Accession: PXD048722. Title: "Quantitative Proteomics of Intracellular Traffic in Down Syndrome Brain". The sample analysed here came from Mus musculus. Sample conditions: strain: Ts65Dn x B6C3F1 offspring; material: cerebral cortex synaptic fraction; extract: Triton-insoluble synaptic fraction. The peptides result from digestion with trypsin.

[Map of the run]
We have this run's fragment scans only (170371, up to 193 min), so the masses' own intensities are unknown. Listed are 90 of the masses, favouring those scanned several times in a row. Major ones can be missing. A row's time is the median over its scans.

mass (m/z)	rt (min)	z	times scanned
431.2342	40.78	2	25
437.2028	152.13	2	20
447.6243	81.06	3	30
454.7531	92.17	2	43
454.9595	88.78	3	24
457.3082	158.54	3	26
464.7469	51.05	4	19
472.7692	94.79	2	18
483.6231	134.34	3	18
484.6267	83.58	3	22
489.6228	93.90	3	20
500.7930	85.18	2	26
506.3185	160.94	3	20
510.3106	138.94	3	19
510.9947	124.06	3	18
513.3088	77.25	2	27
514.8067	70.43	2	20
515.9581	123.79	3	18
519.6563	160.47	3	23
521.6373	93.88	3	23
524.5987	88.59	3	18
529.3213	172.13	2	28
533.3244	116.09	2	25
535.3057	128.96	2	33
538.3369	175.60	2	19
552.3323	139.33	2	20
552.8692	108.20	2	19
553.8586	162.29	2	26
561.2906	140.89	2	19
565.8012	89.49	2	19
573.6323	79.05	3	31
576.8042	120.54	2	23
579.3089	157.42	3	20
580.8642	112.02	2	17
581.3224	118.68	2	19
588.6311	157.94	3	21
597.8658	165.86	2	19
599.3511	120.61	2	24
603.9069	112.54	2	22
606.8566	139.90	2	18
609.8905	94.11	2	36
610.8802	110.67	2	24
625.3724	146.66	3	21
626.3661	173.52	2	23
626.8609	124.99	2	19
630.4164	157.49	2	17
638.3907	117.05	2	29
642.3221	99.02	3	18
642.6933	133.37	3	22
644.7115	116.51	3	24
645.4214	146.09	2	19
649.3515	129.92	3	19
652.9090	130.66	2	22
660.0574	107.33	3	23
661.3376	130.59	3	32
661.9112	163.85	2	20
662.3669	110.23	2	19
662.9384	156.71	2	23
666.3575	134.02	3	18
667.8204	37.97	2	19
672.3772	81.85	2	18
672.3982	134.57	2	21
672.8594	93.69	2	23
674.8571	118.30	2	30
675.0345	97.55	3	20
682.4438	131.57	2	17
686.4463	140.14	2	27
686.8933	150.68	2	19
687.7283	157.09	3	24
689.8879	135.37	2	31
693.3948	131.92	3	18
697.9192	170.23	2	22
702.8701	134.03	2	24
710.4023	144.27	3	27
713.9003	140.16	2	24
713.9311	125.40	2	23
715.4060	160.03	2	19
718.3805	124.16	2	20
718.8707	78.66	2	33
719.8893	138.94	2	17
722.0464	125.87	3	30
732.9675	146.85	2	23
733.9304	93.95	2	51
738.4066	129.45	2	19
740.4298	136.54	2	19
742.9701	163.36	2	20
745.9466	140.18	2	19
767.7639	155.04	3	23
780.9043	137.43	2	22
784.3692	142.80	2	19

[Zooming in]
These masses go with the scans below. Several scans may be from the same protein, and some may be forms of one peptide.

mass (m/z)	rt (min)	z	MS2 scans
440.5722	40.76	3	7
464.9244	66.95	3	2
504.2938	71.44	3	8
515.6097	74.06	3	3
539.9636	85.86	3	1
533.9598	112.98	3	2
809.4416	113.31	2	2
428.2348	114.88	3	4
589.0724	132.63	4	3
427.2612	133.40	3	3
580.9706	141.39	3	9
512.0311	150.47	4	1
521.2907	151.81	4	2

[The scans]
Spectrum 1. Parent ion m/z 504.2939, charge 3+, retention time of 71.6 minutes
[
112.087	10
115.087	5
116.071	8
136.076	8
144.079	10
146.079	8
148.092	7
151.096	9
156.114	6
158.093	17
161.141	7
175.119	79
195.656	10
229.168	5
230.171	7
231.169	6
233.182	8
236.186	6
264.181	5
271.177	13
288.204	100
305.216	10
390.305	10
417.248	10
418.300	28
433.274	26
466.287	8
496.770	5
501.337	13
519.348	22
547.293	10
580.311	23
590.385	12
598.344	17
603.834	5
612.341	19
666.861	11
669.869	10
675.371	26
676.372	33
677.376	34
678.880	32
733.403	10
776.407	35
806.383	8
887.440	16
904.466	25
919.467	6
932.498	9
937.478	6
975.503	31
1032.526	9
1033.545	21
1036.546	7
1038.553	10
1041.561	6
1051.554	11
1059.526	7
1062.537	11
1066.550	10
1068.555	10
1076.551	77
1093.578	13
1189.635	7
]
Plausible peptides:
1) [+304.2071]-ITAQGRYELR (very high)
From: Tenascin-R (Tnr, Q8BYI9)
Explained peaks: 175.119 is y1 | 288.204 is y2 | 417.248 is y3 | 580.311 is y4 | 496.770 is y8^2 | 1093.578 is y9 | 547.293 is y9^2 | 418.300 is b1 | 519.348 is b2 | 590.385 is b3 | 466.287 is b6^2 | 612.341 is b8^2 | 158.093 is y1-17 | 271.177 is y2-17 | 776.407 is y6-17 | 904.466 is y7-17 | 975.503 is y8-17 | 1076.551 is y9-17 | 501.337 is b2-18 | 390.305 is a1 | 112.087 is immonium R-17 | 136.076 is immonium Y | 305.216 is whole tag

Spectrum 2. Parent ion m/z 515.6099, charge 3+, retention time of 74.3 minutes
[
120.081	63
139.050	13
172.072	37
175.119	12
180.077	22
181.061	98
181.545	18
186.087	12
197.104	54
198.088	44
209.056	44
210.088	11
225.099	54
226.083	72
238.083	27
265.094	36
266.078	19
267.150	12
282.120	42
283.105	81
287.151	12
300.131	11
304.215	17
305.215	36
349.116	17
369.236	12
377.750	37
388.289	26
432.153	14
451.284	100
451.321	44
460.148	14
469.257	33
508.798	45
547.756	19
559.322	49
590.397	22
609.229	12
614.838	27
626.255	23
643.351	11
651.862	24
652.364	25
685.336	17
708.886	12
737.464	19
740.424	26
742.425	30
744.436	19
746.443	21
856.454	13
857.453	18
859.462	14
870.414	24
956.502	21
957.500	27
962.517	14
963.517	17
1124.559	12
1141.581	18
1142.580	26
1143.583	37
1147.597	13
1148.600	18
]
Plausible peptides:
1) QNGQTDFFRK[+304.2071] (very high)
From: Tenascin-R (Tnr, Q8BYI9)
Explained peaks: 451.321 is y1 | 304.215 is y2^2 | 377.750 is y3^2 | 451.284 is y4^2 | 508.798 is y5^2 | 559.322 is y6^2 | 651.862 is y8^2 | 708.886 is y9^2 | 300.131 is b3 | 547.756 is b9^2 | 590.397 is y2-17 | 737.464 is y3-17 | 369.236 is y3-17^2 | 614.838 is y7-17^2 | 643.351 is y8-17^2 | 225.099 is b2-18 | 226.083 is b2-17 | 282.120 is b3-18 | 283.105 is b3-17 | 626.255 is b6-18 | 172.072 is int. NG | 186.087 is int. GQ | 120.081 is immonium F | 305.215 is whole tag | 652.364 is y8^2 M+1

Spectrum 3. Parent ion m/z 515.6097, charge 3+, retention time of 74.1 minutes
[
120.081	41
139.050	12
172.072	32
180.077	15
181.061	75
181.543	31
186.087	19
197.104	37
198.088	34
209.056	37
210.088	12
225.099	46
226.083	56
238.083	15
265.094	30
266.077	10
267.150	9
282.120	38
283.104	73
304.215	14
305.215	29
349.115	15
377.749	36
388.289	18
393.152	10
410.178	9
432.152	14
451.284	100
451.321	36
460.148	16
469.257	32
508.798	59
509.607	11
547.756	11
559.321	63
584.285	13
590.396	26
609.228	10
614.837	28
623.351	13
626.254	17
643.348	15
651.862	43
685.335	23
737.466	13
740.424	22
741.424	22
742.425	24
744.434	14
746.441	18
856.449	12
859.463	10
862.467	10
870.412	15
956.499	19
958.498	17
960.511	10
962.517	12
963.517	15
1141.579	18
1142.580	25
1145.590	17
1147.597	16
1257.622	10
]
Same precursor as scan 2 and at about the same time. Recurring here: scan 2's b9^2, y1, y2^2, y3^2, y4^2, y5^2, y6^2 and y8^2.
Plausible peptides:
1) QNGQTDFFRK[+304.2071] (very high)
From: Tenascin-R (Tnr, Q8BYI9)
Explained peaks: 451.321 is y1 | 304.215 is y2^2 | 377.749 is y3^2 | 451.284 is y4^2 | 508.798 is y5^2 | 559.321 is y6^2 | 623.351 is y7^2 | 651.862 is y8^2 | 547.756 is b9^2 | 590.396 is y2-17 | 737.466 is y3-17 | 614.837 is y7-17^2 | 643.348 is y8-17^2 | 225.099 is b2-18 | 226.083 is b2-17 | 282.120 is b3-18 | 283.104 is b3-17 | 410.178 is b4-18 | 626.254 is b6-18 | 509.607 is p-18^3 | 172.072 is int. NG | 186.087 is int. GQ | 120.081 is immonium F | 305.215 is whole tag

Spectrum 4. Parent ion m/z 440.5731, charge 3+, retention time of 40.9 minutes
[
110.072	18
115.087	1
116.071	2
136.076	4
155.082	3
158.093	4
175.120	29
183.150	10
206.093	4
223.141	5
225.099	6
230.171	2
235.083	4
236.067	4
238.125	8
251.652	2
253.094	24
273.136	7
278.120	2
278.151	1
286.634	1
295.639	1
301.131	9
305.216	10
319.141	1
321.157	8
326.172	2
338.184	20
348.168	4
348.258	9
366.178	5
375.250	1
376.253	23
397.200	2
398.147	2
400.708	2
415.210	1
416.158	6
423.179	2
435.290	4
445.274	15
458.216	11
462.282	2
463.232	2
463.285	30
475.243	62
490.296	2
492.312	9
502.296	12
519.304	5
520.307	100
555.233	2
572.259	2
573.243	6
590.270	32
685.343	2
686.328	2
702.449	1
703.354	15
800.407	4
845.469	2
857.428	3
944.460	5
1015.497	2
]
Plausible peptides:
1) [+304.2071]-ASGPIDHYR (very high)
From: Tenascin-R (Tnr, Q8BYI9)
Explained peaks: 175.120 is y1 | 338.184 is y2 | 475.243 is y3 | 238.125 is y3^2 | 590.270 is y4 | 295.639 is y4^2 | 703.354 is y5 | 800.407 is y6 | 400.708 is y6^2 | 857.428 is y7 | 944.460 is y8 | 376.253 is b1 | 463.285 is b2 | 520.307 is b3 | 845.469 is b6 | 158.093 is y1-17 | 321.157 is y2-17 | 458.216 is y3-17 | 572.259 is y4-18 | 573.243 is y4-17 | 286.634 is y4-18^2 | 685.343 is y5-18 | 686.328 is y5-17 | 445.274 is b2-18 | 502.296 is b3-18 | 348.258 is a1 | 435.290 is a2 | 492.312 is a3 | 155.082 is int. GP | 225.099 is int. DH-28 | 253.094 is int. DH | 273.136 is int. HY-28 | 301.131 is int. HY | 326.172 is int. PID | 366.178 is int. IDH | 416.158 is int. DHY | 463.232 is int. PIDH | 110.072 is immonium H | 136.076 is immonium Y | 305.216 is whole tag

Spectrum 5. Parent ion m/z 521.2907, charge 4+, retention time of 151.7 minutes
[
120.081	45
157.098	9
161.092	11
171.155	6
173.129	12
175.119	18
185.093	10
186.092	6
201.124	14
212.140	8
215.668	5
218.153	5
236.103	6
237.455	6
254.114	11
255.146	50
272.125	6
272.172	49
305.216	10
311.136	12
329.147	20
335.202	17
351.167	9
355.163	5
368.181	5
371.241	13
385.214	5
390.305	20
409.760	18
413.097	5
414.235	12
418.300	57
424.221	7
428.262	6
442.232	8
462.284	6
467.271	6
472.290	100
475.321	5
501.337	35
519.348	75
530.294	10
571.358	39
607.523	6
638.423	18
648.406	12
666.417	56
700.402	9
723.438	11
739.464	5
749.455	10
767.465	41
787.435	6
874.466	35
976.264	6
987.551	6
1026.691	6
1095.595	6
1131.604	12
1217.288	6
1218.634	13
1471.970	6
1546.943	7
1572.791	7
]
Plausible peptides:
1) [+304.2071]-ITFTPSSGISSEVTVPR (very high)
From: Tenascin-R (Tnr, Q8BYI9)
Explained peaks: 175.119 is y1 | 272.172 is y2 | 371.241 is y3 | 472.290 is y4 | 571.358 is y5 | 700.402 is y6 | 787.435 is y7 | 874.466 is y8 | 987.551 is y9 | 1131.604 is y11 | 1218.634 is y12 | 418.300 is b1 | 519.348 is b2 | 666.417 is b3 | 767.465 is b4 | 1095.595 is b8 | 255.146 is y2-17 | 385.214 is y7-18^2 | 501.337 is b2-18 | 648.406 is b3-18 | 749.455 is b4-18 | 390.305 is a1 | 638.423 is a3 | 157.098 is int. PS-28 | 173.129 is int. IS-28 | 185.093 is int. PS | 201.124 is int. IS | 254.114 is int. PSS-18 | 272.125 is int. PSS | 329.147 is int. PSSG | 442.232 is int. PSSGI | 120.081 is immonium F | 305.216 is whole tag

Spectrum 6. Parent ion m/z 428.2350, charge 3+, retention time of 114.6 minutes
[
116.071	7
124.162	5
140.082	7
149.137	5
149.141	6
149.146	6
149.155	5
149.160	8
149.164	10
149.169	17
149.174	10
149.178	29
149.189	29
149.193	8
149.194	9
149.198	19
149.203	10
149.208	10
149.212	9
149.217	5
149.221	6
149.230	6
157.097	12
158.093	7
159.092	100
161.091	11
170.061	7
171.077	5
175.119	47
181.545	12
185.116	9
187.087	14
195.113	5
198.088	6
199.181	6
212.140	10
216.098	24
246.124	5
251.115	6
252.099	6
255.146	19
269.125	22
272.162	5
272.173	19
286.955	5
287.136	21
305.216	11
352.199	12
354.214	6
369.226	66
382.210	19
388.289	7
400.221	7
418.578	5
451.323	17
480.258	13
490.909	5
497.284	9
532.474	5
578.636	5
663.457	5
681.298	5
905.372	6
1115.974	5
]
Plausible peptides:
1) QSALISWQPPR (very high)
From: Tenascin-R (Tnr, Q8BYI9)
Explained peaks: 175.119 is y1 | 272.173 is y2 | 369.226 is y3 | 185.116 is y3^2 | 497.284 is y4 | 216.098 is b2 | 287.136 is b3 | 400.221 is b4 | 158.093 is y1-17 | 255.146 is y2-17 | 352.199 is y3-17 | 480.258 is y4-17 | 198.088 is b2-18 | 269.125 is b3-18 | 382.210 is b4-18 | 195.113 is int. PP | 272.162 is int. SAL | 159.092 is immonium W

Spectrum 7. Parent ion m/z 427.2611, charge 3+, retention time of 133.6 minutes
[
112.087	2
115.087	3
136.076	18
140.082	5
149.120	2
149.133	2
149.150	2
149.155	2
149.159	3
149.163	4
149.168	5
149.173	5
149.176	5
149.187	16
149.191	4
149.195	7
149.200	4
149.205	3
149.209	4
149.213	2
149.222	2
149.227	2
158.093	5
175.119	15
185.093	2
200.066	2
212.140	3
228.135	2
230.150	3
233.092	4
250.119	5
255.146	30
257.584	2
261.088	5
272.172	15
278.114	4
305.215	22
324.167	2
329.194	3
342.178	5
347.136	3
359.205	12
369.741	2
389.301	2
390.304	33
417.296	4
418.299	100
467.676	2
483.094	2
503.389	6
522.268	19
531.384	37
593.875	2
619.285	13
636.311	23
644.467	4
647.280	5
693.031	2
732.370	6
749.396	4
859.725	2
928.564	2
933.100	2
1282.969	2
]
Plausible peptides:
1) [+304.2071]-LILNYSPR (very high)
From: Tenascin-R (Tnr, Q8BYI9)
Explained peaks: 175.119 is y1 | 272.172 is y2 | 359.205 is y3 | 522.268 is y4 | 636.311 is y5 | 749.396 is y6 | 418.299 is b1 | 531.384 is b2 | 644.467 is b3 | 158.093 is y1-17 | 255.146 is y2-17 | 342.178 is y3-17 | 619.285 is y5-17 | 732.370 is y6-17 | 390.304 is a1 | 503.389 is a2 | 185.093 is int. SP | 228.135 is int. LN | 250.119 is int. NY-28 | 278.114 is int. NY | 112.087 is immonium R-17 | 136.076 is immonium Y | 305.215 is whole tag

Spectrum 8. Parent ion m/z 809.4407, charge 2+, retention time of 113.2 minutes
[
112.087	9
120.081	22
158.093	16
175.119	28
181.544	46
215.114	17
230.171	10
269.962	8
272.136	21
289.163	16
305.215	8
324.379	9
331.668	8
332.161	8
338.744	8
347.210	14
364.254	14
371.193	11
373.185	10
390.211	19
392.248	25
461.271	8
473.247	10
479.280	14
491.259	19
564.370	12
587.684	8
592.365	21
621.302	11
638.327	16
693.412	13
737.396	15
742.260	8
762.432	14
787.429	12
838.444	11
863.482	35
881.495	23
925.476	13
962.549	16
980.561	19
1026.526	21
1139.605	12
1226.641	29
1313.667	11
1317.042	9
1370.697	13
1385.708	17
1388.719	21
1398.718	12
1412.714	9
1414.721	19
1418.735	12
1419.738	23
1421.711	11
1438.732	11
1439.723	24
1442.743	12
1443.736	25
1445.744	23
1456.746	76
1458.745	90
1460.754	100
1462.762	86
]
Plausible peptides:
1) [+304.2071]-SSLTSTVFTTGGR (very high)
From: Tenascin-R (Tnr, Q8BYI9)
Explained peaks: 175.119 is y1 | 289.163 is y3 | 390.211 is y4 | 491.259 is y5 | 638.327 is y6 | 737.396 is y7 | 838.444 is y8 | 925.476 is y9 | 1026.526 is y10 | 1139.605 is y11 | 1226.641 is y12 | 392.248 is b1 | 479.280 is b2 | 592.365 is b3 | 693.412 is b4 | 881.495 is b6 | 980.561 is b7 | 158.093 is y1-17 | 215.114 is y2-17 | 272.136 is y3-17 | 373.185 is y4-17 | 473.247 is y5-18 | 621.302 is y6-17 | 461.271 is b2-18 | 762.432 is b5-18 | 863.482 is b6-18 | 962.549 is b7-18 | 364.254 is a1 | 564.370 is a3 | 112.087 is immonium R-17 | 120.081 is immonium F | 305.215 is whole tag

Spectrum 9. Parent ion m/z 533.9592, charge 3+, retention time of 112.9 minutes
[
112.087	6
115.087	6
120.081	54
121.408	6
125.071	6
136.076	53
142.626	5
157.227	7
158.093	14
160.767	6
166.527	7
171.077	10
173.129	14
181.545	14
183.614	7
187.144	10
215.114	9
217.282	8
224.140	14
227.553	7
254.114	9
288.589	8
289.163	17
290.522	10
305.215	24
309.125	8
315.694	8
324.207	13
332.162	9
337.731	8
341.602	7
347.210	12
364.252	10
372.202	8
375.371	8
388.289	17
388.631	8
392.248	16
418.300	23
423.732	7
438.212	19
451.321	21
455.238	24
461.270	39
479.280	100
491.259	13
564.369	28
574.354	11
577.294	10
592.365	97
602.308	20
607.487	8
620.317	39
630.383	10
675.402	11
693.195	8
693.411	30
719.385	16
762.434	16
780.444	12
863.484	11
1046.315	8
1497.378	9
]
Relative to scan 8, the neutral mass is about 18.01 Da lighter. The peaks in common include scan 8's b1, b2, b3, b4 and y3. Moved by the same mass: that scan's y4 to 372.202, y6 to 620.317, y7 to 719.385.
Plausible peptides:
1) [+304.2071]-SSLTSTVFTT[-18.0106]GGR (moderate)
2) [+304.2071]-SSLTSTVFT[-18.0106]TGGR (very low)
From: Tenascin-R (Tnr, Q8BYI9)
Explained peaks, taking the likeliest candidate: 289.163 is y3 | 372.202 is y4 | 620.317 is y6 | 719.385 is y7 | 392.248 is b1 | 479.280 is b2 | 592.365 is b3 | 693.411 is b4 | 780.444 is b5 | 158.093 is y1-17 | 215.114 is y2-17 | 455.238 is y5-18 | 602.308 is y6-18 | 461.270 is b2-18 | 574.354 is b3-18 | 675.402 is b4-18 | 762.434 is b5-18 | 863.484 is b6-18 | 364.252 is a1 | 564.369 is a3 | 332.162 is int. FTT[-18.0106] | 112.087 is immonium R-17 | 120.081 is immonium F | 305.215 is whole tag

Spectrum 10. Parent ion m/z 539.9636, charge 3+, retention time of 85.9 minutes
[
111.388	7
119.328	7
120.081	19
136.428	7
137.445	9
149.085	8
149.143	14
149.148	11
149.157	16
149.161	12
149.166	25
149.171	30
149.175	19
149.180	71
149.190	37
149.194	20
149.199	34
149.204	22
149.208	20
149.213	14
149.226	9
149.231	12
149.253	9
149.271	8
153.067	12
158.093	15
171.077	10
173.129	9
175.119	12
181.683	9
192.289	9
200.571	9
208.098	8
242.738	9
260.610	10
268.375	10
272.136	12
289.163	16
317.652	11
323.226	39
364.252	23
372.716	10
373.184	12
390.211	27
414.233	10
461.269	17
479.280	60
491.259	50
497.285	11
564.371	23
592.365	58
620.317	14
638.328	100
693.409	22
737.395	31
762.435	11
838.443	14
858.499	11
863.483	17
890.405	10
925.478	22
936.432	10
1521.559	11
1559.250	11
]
The same neutral mass as scan 8, in a different charge state, but 27 min earlier. Recurring here: that scan's y1, y3, y4, y5, y6, y7, y8 and y9.
Plausible peptides:
1) [+304.2071]-SSLTSTVFTTGGR (very high)
From: Tenascin-R (Tnr, Q8BYI9)
Explained peaks: 175.119 is y1 | 289.163 is y3 | 390.211 is y4 | 491.259 is y5 | 638.328 is y6 | 737.395 is y7 | 838.443 is y8 | 925.478 is y9 | 479.280 is b2 | 592.365 is b3 | 693.409 is b4 | 158.093 is y1-17 | 272.136 is y3-17 | 373.184 is y4-17 | 620.317 is y6-18 | 461.269 is b2-18 | 762.435 is b5-18 | 863.483 is b6-18 | 364.252 is a1 | 564.371 is a3 | 120.081 is immonium F

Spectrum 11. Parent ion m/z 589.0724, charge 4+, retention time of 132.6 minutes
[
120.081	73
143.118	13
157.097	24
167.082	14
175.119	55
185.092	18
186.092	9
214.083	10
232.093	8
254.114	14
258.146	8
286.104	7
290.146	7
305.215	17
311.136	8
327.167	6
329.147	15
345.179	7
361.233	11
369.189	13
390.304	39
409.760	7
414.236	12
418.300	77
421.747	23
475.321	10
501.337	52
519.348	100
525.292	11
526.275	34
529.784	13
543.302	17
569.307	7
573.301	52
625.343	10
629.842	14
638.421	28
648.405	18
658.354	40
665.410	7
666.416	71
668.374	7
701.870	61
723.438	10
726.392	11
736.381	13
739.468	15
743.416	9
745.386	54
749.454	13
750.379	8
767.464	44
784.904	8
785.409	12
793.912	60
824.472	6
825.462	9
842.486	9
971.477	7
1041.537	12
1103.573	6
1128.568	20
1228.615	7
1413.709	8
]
Relative to scan 5, the neutral mass is about 271.13 Da heavier. Recurring here: scan 5's b1, b2, b3, b4 and y1. Moved by the same mass: that scan's y2 to 543.302 (y4 here), y4 to 743.416 (y6 here), y5 to 842.486 (y7 here).
Plausible peptides:
1) [+304.2071]-ITFTPSSGISSEVTVPRDR (very high)
From: Tenascin-R (Tnr, Q8BYI9)
Explained peaks: 175.119 is y1 | 290.146 is y2 | 543.302 is y4 | 743.416 is y6 | 842.486 is y7 | 421.747 is y7^2 | 529.784 is y9^2 | 573.301 is y10^2 | 629.842 is y11^2 | 658.354 is y12^2 | 701.870 is y13^2 | 745.386 is y14^2 | 793.912 is y15^2 | 418.300 is b1 | 519.348 is b2 | 666.416 is b3 | 767.464 is b4 | 525.292 is y4-18 | 526.275 is y4-17 | 625.343 is y5-17 | 726.392 is y6-17 | 824.472 is y7-18 | 825.462 is y7-17 | 1041.537 is y9-17 | 1128.568 is y10-17 | 736.381 is y14-18^2 | 784.904 is y15-18^2 | 501.337 is b2-18 | 648.405 is b3-18 | 749.454 is b4-18 | 390.304 is a1 | 638.421 is a3 | 739.468 is a4 | 157.097 is int. PS-28 | 167.082 is int. PS-18 | 185.092 is int. PS | 214.083 is int. SSG-18 | 232.093 is int. SSG | 258.146 is int. SGI | 329.147 is int. PSSG | 345.179 is int. SSGI | 369.189 is int. PRD | 120.081 is immonium F | 305.215 is whole tag | 785.409 is y15-18^2 M+1

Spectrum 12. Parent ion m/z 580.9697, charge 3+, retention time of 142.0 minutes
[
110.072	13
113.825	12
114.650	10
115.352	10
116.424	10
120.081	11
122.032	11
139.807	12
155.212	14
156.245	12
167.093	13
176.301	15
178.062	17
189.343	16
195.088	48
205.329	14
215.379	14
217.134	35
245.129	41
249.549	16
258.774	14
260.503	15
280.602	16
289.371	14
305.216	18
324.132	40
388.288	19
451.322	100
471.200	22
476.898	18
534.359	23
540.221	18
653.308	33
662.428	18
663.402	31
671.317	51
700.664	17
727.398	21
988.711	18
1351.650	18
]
Plausible peptides:
1) GHEFSIPFVEM[+15.9949]K[+304.2071] (very high)
From: Tenascin-R (Tnr, Q8BYI9)
Explained peaks: 451.322 is y1 | 727.398 is y3 | 195.088 is b2 | 324.132 is b3 | 471.200 is b4 | 671.317 is b6 | 534.359 is y2-64 | 663.402 is y3-64 | 540.221 is b5-18 | 653.308 is b6-18 | 167.093 is a2 | 217.134 is int. PF-28 | 245.129 is int. PF | 110.072 is immonium H | 120.081 is immonium F | 305.216 is whole tag

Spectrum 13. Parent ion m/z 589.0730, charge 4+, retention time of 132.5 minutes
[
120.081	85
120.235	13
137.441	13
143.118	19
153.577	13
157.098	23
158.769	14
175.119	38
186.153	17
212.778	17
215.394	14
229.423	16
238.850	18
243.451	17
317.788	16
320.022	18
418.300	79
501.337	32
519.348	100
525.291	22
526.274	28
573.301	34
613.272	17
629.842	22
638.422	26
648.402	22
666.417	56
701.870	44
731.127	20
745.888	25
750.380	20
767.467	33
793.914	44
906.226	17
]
Same precursor as scan 11 and at about the same time. Recurring here: scan 11's b2, b3, b4, y1, y10^2, y11^2, y13^2 and y15^2.
Plausible peptides:
1) [+304.2071]-ITFTPSSGISSEVTVPRDR (high)
From: Tenascin-R (Tnr, Q8BYI9)
Explained peaks: 175.119 is y1 | 573.301 is y10^2 | 629.842 is y11^2 | 701.870 is y13^2 | 793.914 is y15^2 | 418.300 is b1 | 519.348 is b2 | 666.417 is b3 | 767.467 is b4 | 525.291 is y4-18 | 526.274 is y4-17 | 501.337 is b2-18 | 648.402 is b3-18 | 638.422 is a3 | 120.081 is immonium F

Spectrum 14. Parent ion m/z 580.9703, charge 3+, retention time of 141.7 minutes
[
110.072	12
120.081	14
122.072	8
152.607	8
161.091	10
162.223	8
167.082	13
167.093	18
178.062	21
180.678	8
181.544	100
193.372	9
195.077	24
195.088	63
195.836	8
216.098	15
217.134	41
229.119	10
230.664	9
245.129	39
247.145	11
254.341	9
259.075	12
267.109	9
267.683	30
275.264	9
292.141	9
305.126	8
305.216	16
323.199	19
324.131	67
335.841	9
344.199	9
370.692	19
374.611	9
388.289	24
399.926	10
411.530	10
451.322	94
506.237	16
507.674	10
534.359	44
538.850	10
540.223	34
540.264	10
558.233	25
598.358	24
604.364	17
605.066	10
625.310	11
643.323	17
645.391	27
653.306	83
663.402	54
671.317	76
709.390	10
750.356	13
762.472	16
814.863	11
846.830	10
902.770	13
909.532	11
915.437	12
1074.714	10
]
Same precursor as scan 12 and at about the same time. Shared peaks include that scan's b2, b3, b6 and y1.
Plausible peptides:
1) GHEFSIPFVEM[+15.9949]K[+304.2071] (very high)
From: Tenascin-R (Tnr, Q8BYI9)
Explained peaks: 451.322 is y1 | 598.358 is y2 | 709.390 is y9^2 | 195.088 is b2 | 324.131 is b3 | 558.233 is b5 | 671.317 is b6 | 915.437 is b8 | 534.359 is y2-64 | 663.402 is y3-64 | 762.472 is y4-64 | 540.223 is b5-18 | 653.306 is b6-18 | 750.356 is b7-18 | 167.093 is a2 | 643.323 is a6 | 344.199 is int. PFV | 110.072 is immonium H | 120.081 is immonium F | 305.216 is whole tag

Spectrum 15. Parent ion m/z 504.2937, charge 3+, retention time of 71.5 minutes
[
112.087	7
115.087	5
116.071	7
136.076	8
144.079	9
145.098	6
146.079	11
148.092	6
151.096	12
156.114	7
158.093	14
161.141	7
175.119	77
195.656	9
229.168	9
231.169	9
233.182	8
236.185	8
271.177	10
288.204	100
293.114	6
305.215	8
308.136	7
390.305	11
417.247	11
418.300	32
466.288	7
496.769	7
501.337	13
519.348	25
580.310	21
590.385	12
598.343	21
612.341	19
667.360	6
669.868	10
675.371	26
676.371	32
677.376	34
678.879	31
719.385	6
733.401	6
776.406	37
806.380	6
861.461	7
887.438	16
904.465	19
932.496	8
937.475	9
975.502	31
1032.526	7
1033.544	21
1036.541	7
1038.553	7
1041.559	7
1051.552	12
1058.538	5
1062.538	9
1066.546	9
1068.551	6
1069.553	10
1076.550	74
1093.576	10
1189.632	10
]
The same precursor as scan 1 and at about the same time. The peaks in common include scan 1's b6^2, b8^2, y1, y2, y3, y4, y8^2 and y9.
Plausible peptides:
1) [+304.2071]-ITAQGRYELR (very high)
From: Tenascin-R (Tnr, Q8BYI9)
Explained peaks: 175.119 is y1 | 288.204 is y2 | 417.247 is y3 | 580.310 is y4 | 496.769 is y8^2 | 1093.576 is y9 | 418.300 is b1 | 519.348 is b2 | 590.385 is b3 | 466.288 is b6^2 | 612.341 is b8^2 | 158.093 is y1-17 | 271.177 is y2-17 | 719.385 is y5-17 | 776.406 is y6-17 | 904.465 is y7-17 | 975.502 is y8-17 | 1076.550 is y9-17 | 501.337 is b2-18 | 390.305 is a1 | 293.114 is int. YE | 112.087 is immonium R-17 | 136.076 is immonium Y | 305.215 is whole tag

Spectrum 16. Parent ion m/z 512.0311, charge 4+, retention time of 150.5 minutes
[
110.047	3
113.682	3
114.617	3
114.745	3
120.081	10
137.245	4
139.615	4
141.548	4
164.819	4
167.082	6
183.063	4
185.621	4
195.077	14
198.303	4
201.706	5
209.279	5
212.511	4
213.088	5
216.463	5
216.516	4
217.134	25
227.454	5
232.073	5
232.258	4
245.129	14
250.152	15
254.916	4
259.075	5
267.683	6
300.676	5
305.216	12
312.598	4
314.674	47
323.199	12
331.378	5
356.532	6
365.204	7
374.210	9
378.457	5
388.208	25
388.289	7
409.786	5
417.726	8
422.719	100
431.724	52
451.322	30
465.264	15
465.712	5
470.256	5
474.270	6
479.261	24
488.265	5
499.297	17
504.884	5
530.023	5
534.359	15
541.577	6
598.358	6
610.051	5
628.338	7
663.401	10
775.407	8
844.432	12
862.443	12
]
Against scan 14, this peptide measures about 304.21 Da heavier. Shared peaks include that scan's y1 and y2. Shifted by that mass: scan 14's b2 to 499.297, b3 to 628.338, b5 to 862.443.
Plausible peptides:
1) [+304.2071]-GHEFSIPFVEM[+15.9949]K[+304.2071] (very high)
From: Tenascin-R (Tnr, Q8BYI9)
Explained peaks: 451.322 is y1 | 598.358 is y2 | 499.297 is b2 | 250.152 is b2^2 | 628.338 is b3 | 314.674 is b3^2 | 775.407 is b4 | 388.208 is b4^2 | 862.443 is b5 | 431.724 is b5^2 | 488.265 is b6^2 | 534.359 is y2-64 | 663.401 is y3-64 | 844.432 is b5-18 | 422.719 is b5-18^2 | 479.261 is b6-18^2 | 217.134 is int. PF-28 | 245.129 is int. PF | 120.081 is immonium F | 305.216 is whole tag

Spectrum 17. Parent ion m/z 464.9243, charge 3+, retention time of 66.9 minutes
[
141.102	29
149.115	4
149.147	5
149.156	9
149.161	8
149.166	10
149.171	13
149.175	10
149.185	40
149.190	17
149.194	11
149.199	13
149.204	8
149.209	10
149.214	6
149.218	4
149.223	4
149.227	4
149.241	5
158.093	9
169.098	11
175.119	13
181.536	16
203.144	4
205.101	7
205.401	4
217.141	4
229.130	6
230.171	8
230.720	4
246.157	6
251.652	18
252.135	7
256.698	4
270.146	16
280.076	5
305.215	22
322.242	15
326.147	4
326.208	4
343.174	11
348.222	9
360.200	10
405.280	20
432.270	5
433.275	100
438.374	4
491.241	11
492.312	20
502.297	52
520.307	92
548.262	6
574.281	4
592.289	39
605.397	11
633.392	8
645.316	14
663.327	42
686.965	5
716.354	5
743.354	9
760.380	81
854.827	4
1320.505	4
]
Plausible peptides:
1) [+304.2071]-QSIPATMNAR (very high)
From: Tenascin-R (Tnr, Q8BYI9)
Explained peaks: 175.119 is y1 | 246.157 is y2 | 360.200 is y3 | 491.241 is y4 | 592.289 is y5 | 663.327 is y6 | 760.380 is y7 | 433.275 is b1 | 520.307 is b2 | 633.392 is b3 | 158.093 is y1-17 | 229.130 is y2-17 | 343.174 is y3-17 | 574.281 is y5-18 | 645.316 is y6-18 | 743.354 is y7-17 | 502.297 is b2-18 | 405.280 is a1 | 492.312 is a2 | 605.397 is a3 | 141.102 is int. PA-28 | 169.098 is int. PA | 252.135 is int. PAT-18 | 270.146 is int. PAT | 305.215 is whole tag

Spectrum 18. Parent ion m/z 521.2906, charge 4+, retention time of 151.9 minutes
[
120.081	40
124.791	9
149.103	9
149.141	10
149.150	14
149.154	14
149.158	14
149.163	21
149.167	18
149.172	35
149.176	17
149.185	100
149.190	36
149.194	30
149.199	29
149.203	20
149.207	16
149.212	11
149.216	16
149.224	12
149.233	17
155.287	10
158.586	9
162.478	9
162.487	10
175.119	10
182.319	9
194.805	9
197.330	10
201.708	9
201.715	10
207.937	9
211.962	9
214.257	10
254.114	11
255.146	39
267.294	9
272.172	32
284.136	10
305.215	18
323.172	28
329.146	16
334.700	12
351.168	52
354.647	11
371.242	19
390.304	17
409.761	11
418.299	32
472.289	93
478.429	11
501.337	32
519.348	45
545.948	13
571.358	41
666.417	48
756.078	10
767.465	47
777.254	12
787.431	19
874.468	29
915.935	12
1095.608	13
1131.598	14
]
The same precursor as scan 5 and at about the same time. Shared peaks include that scan's y1, y2, y3, y4, y5, y7, y8 and y11.
Plausible peptides:
1) [+304.2071]-ITFTPSSGISSEVTVPR (very high)
From: Tenascin-R (Tnr, Q8BYI9)
Explained peaks: 175.119 is y1 | 272.172 is y2 | 371.242 is y3 | 472.289 is y4 | 571.358 is y5 | 787.431 is y7 | 874.468 is y8 | 1131.598 is y11 | 418.299 is b1 | 519.348 is b2 | 666.417 is b3 | 767.465 is b4 | 1095.608 is b8 | 255.146 is y2-17 | 501.337 is b2-18 | 390.304 is a1 | 329.146 is int. PSSG | 120.081 is immonium F | 305.215 is whole tag

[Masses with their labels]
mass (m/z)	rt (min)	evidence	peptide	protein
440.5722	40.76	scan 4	[+304.2071]-ASGPIDHYR	Tnr
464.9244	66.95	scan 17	[+304.2071]-QSIPATMNAR	Tnr
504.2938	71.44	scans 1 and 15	[+304.2071]-ITAQGRYELR	Tnr
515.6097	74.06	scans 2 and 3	QNGQTDFFRK[+304.2071]	Tnr
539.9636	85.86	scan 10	[+304.2071]-SSLTSTVFTTGGR	Tnr
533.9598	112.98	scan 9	[+304.2071]-SSLTSTVFTT[-18.0106]GGR (site uncertain)	Tnr
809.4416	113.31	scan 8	[+304.2071]-SSLTSTVFTTGGR	Tnr
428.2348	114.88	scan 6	QSALISWQPPR	Tnr
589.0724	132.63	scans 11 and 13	[+304.2071]-ITFTPSSGISSEVTVPRDR	Tnr
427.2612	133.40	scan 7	[+304.2071]-LILNYSPR	Tnr
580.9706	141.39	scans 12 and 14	GHEFSIPFVEM[+15.9949]K[+304.2071]	Tnr
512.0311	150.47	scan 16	[+304.2071]-GHEFSIPFVEM[+15.9949]K[+304.2071]	Tnr
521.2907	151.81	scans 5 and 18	[+304.2071]-ITFTPSSGISSEVTVPR	Tnr

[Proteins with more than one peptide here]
- Scans 1, 2, 3, 4, 5, 6, 7, 8, 9, 10, 11, 12, 13, 14, 15, 16, 17 and 18: 10 peptides of Tenascin-R (Tnr, Q8BYI9). These scans cover residues 674-683, 709-736, 804-811, 1055-1065, 1118-1130, 1184-1193, 1218-1227 and 1328-1339 of its 1358 residues.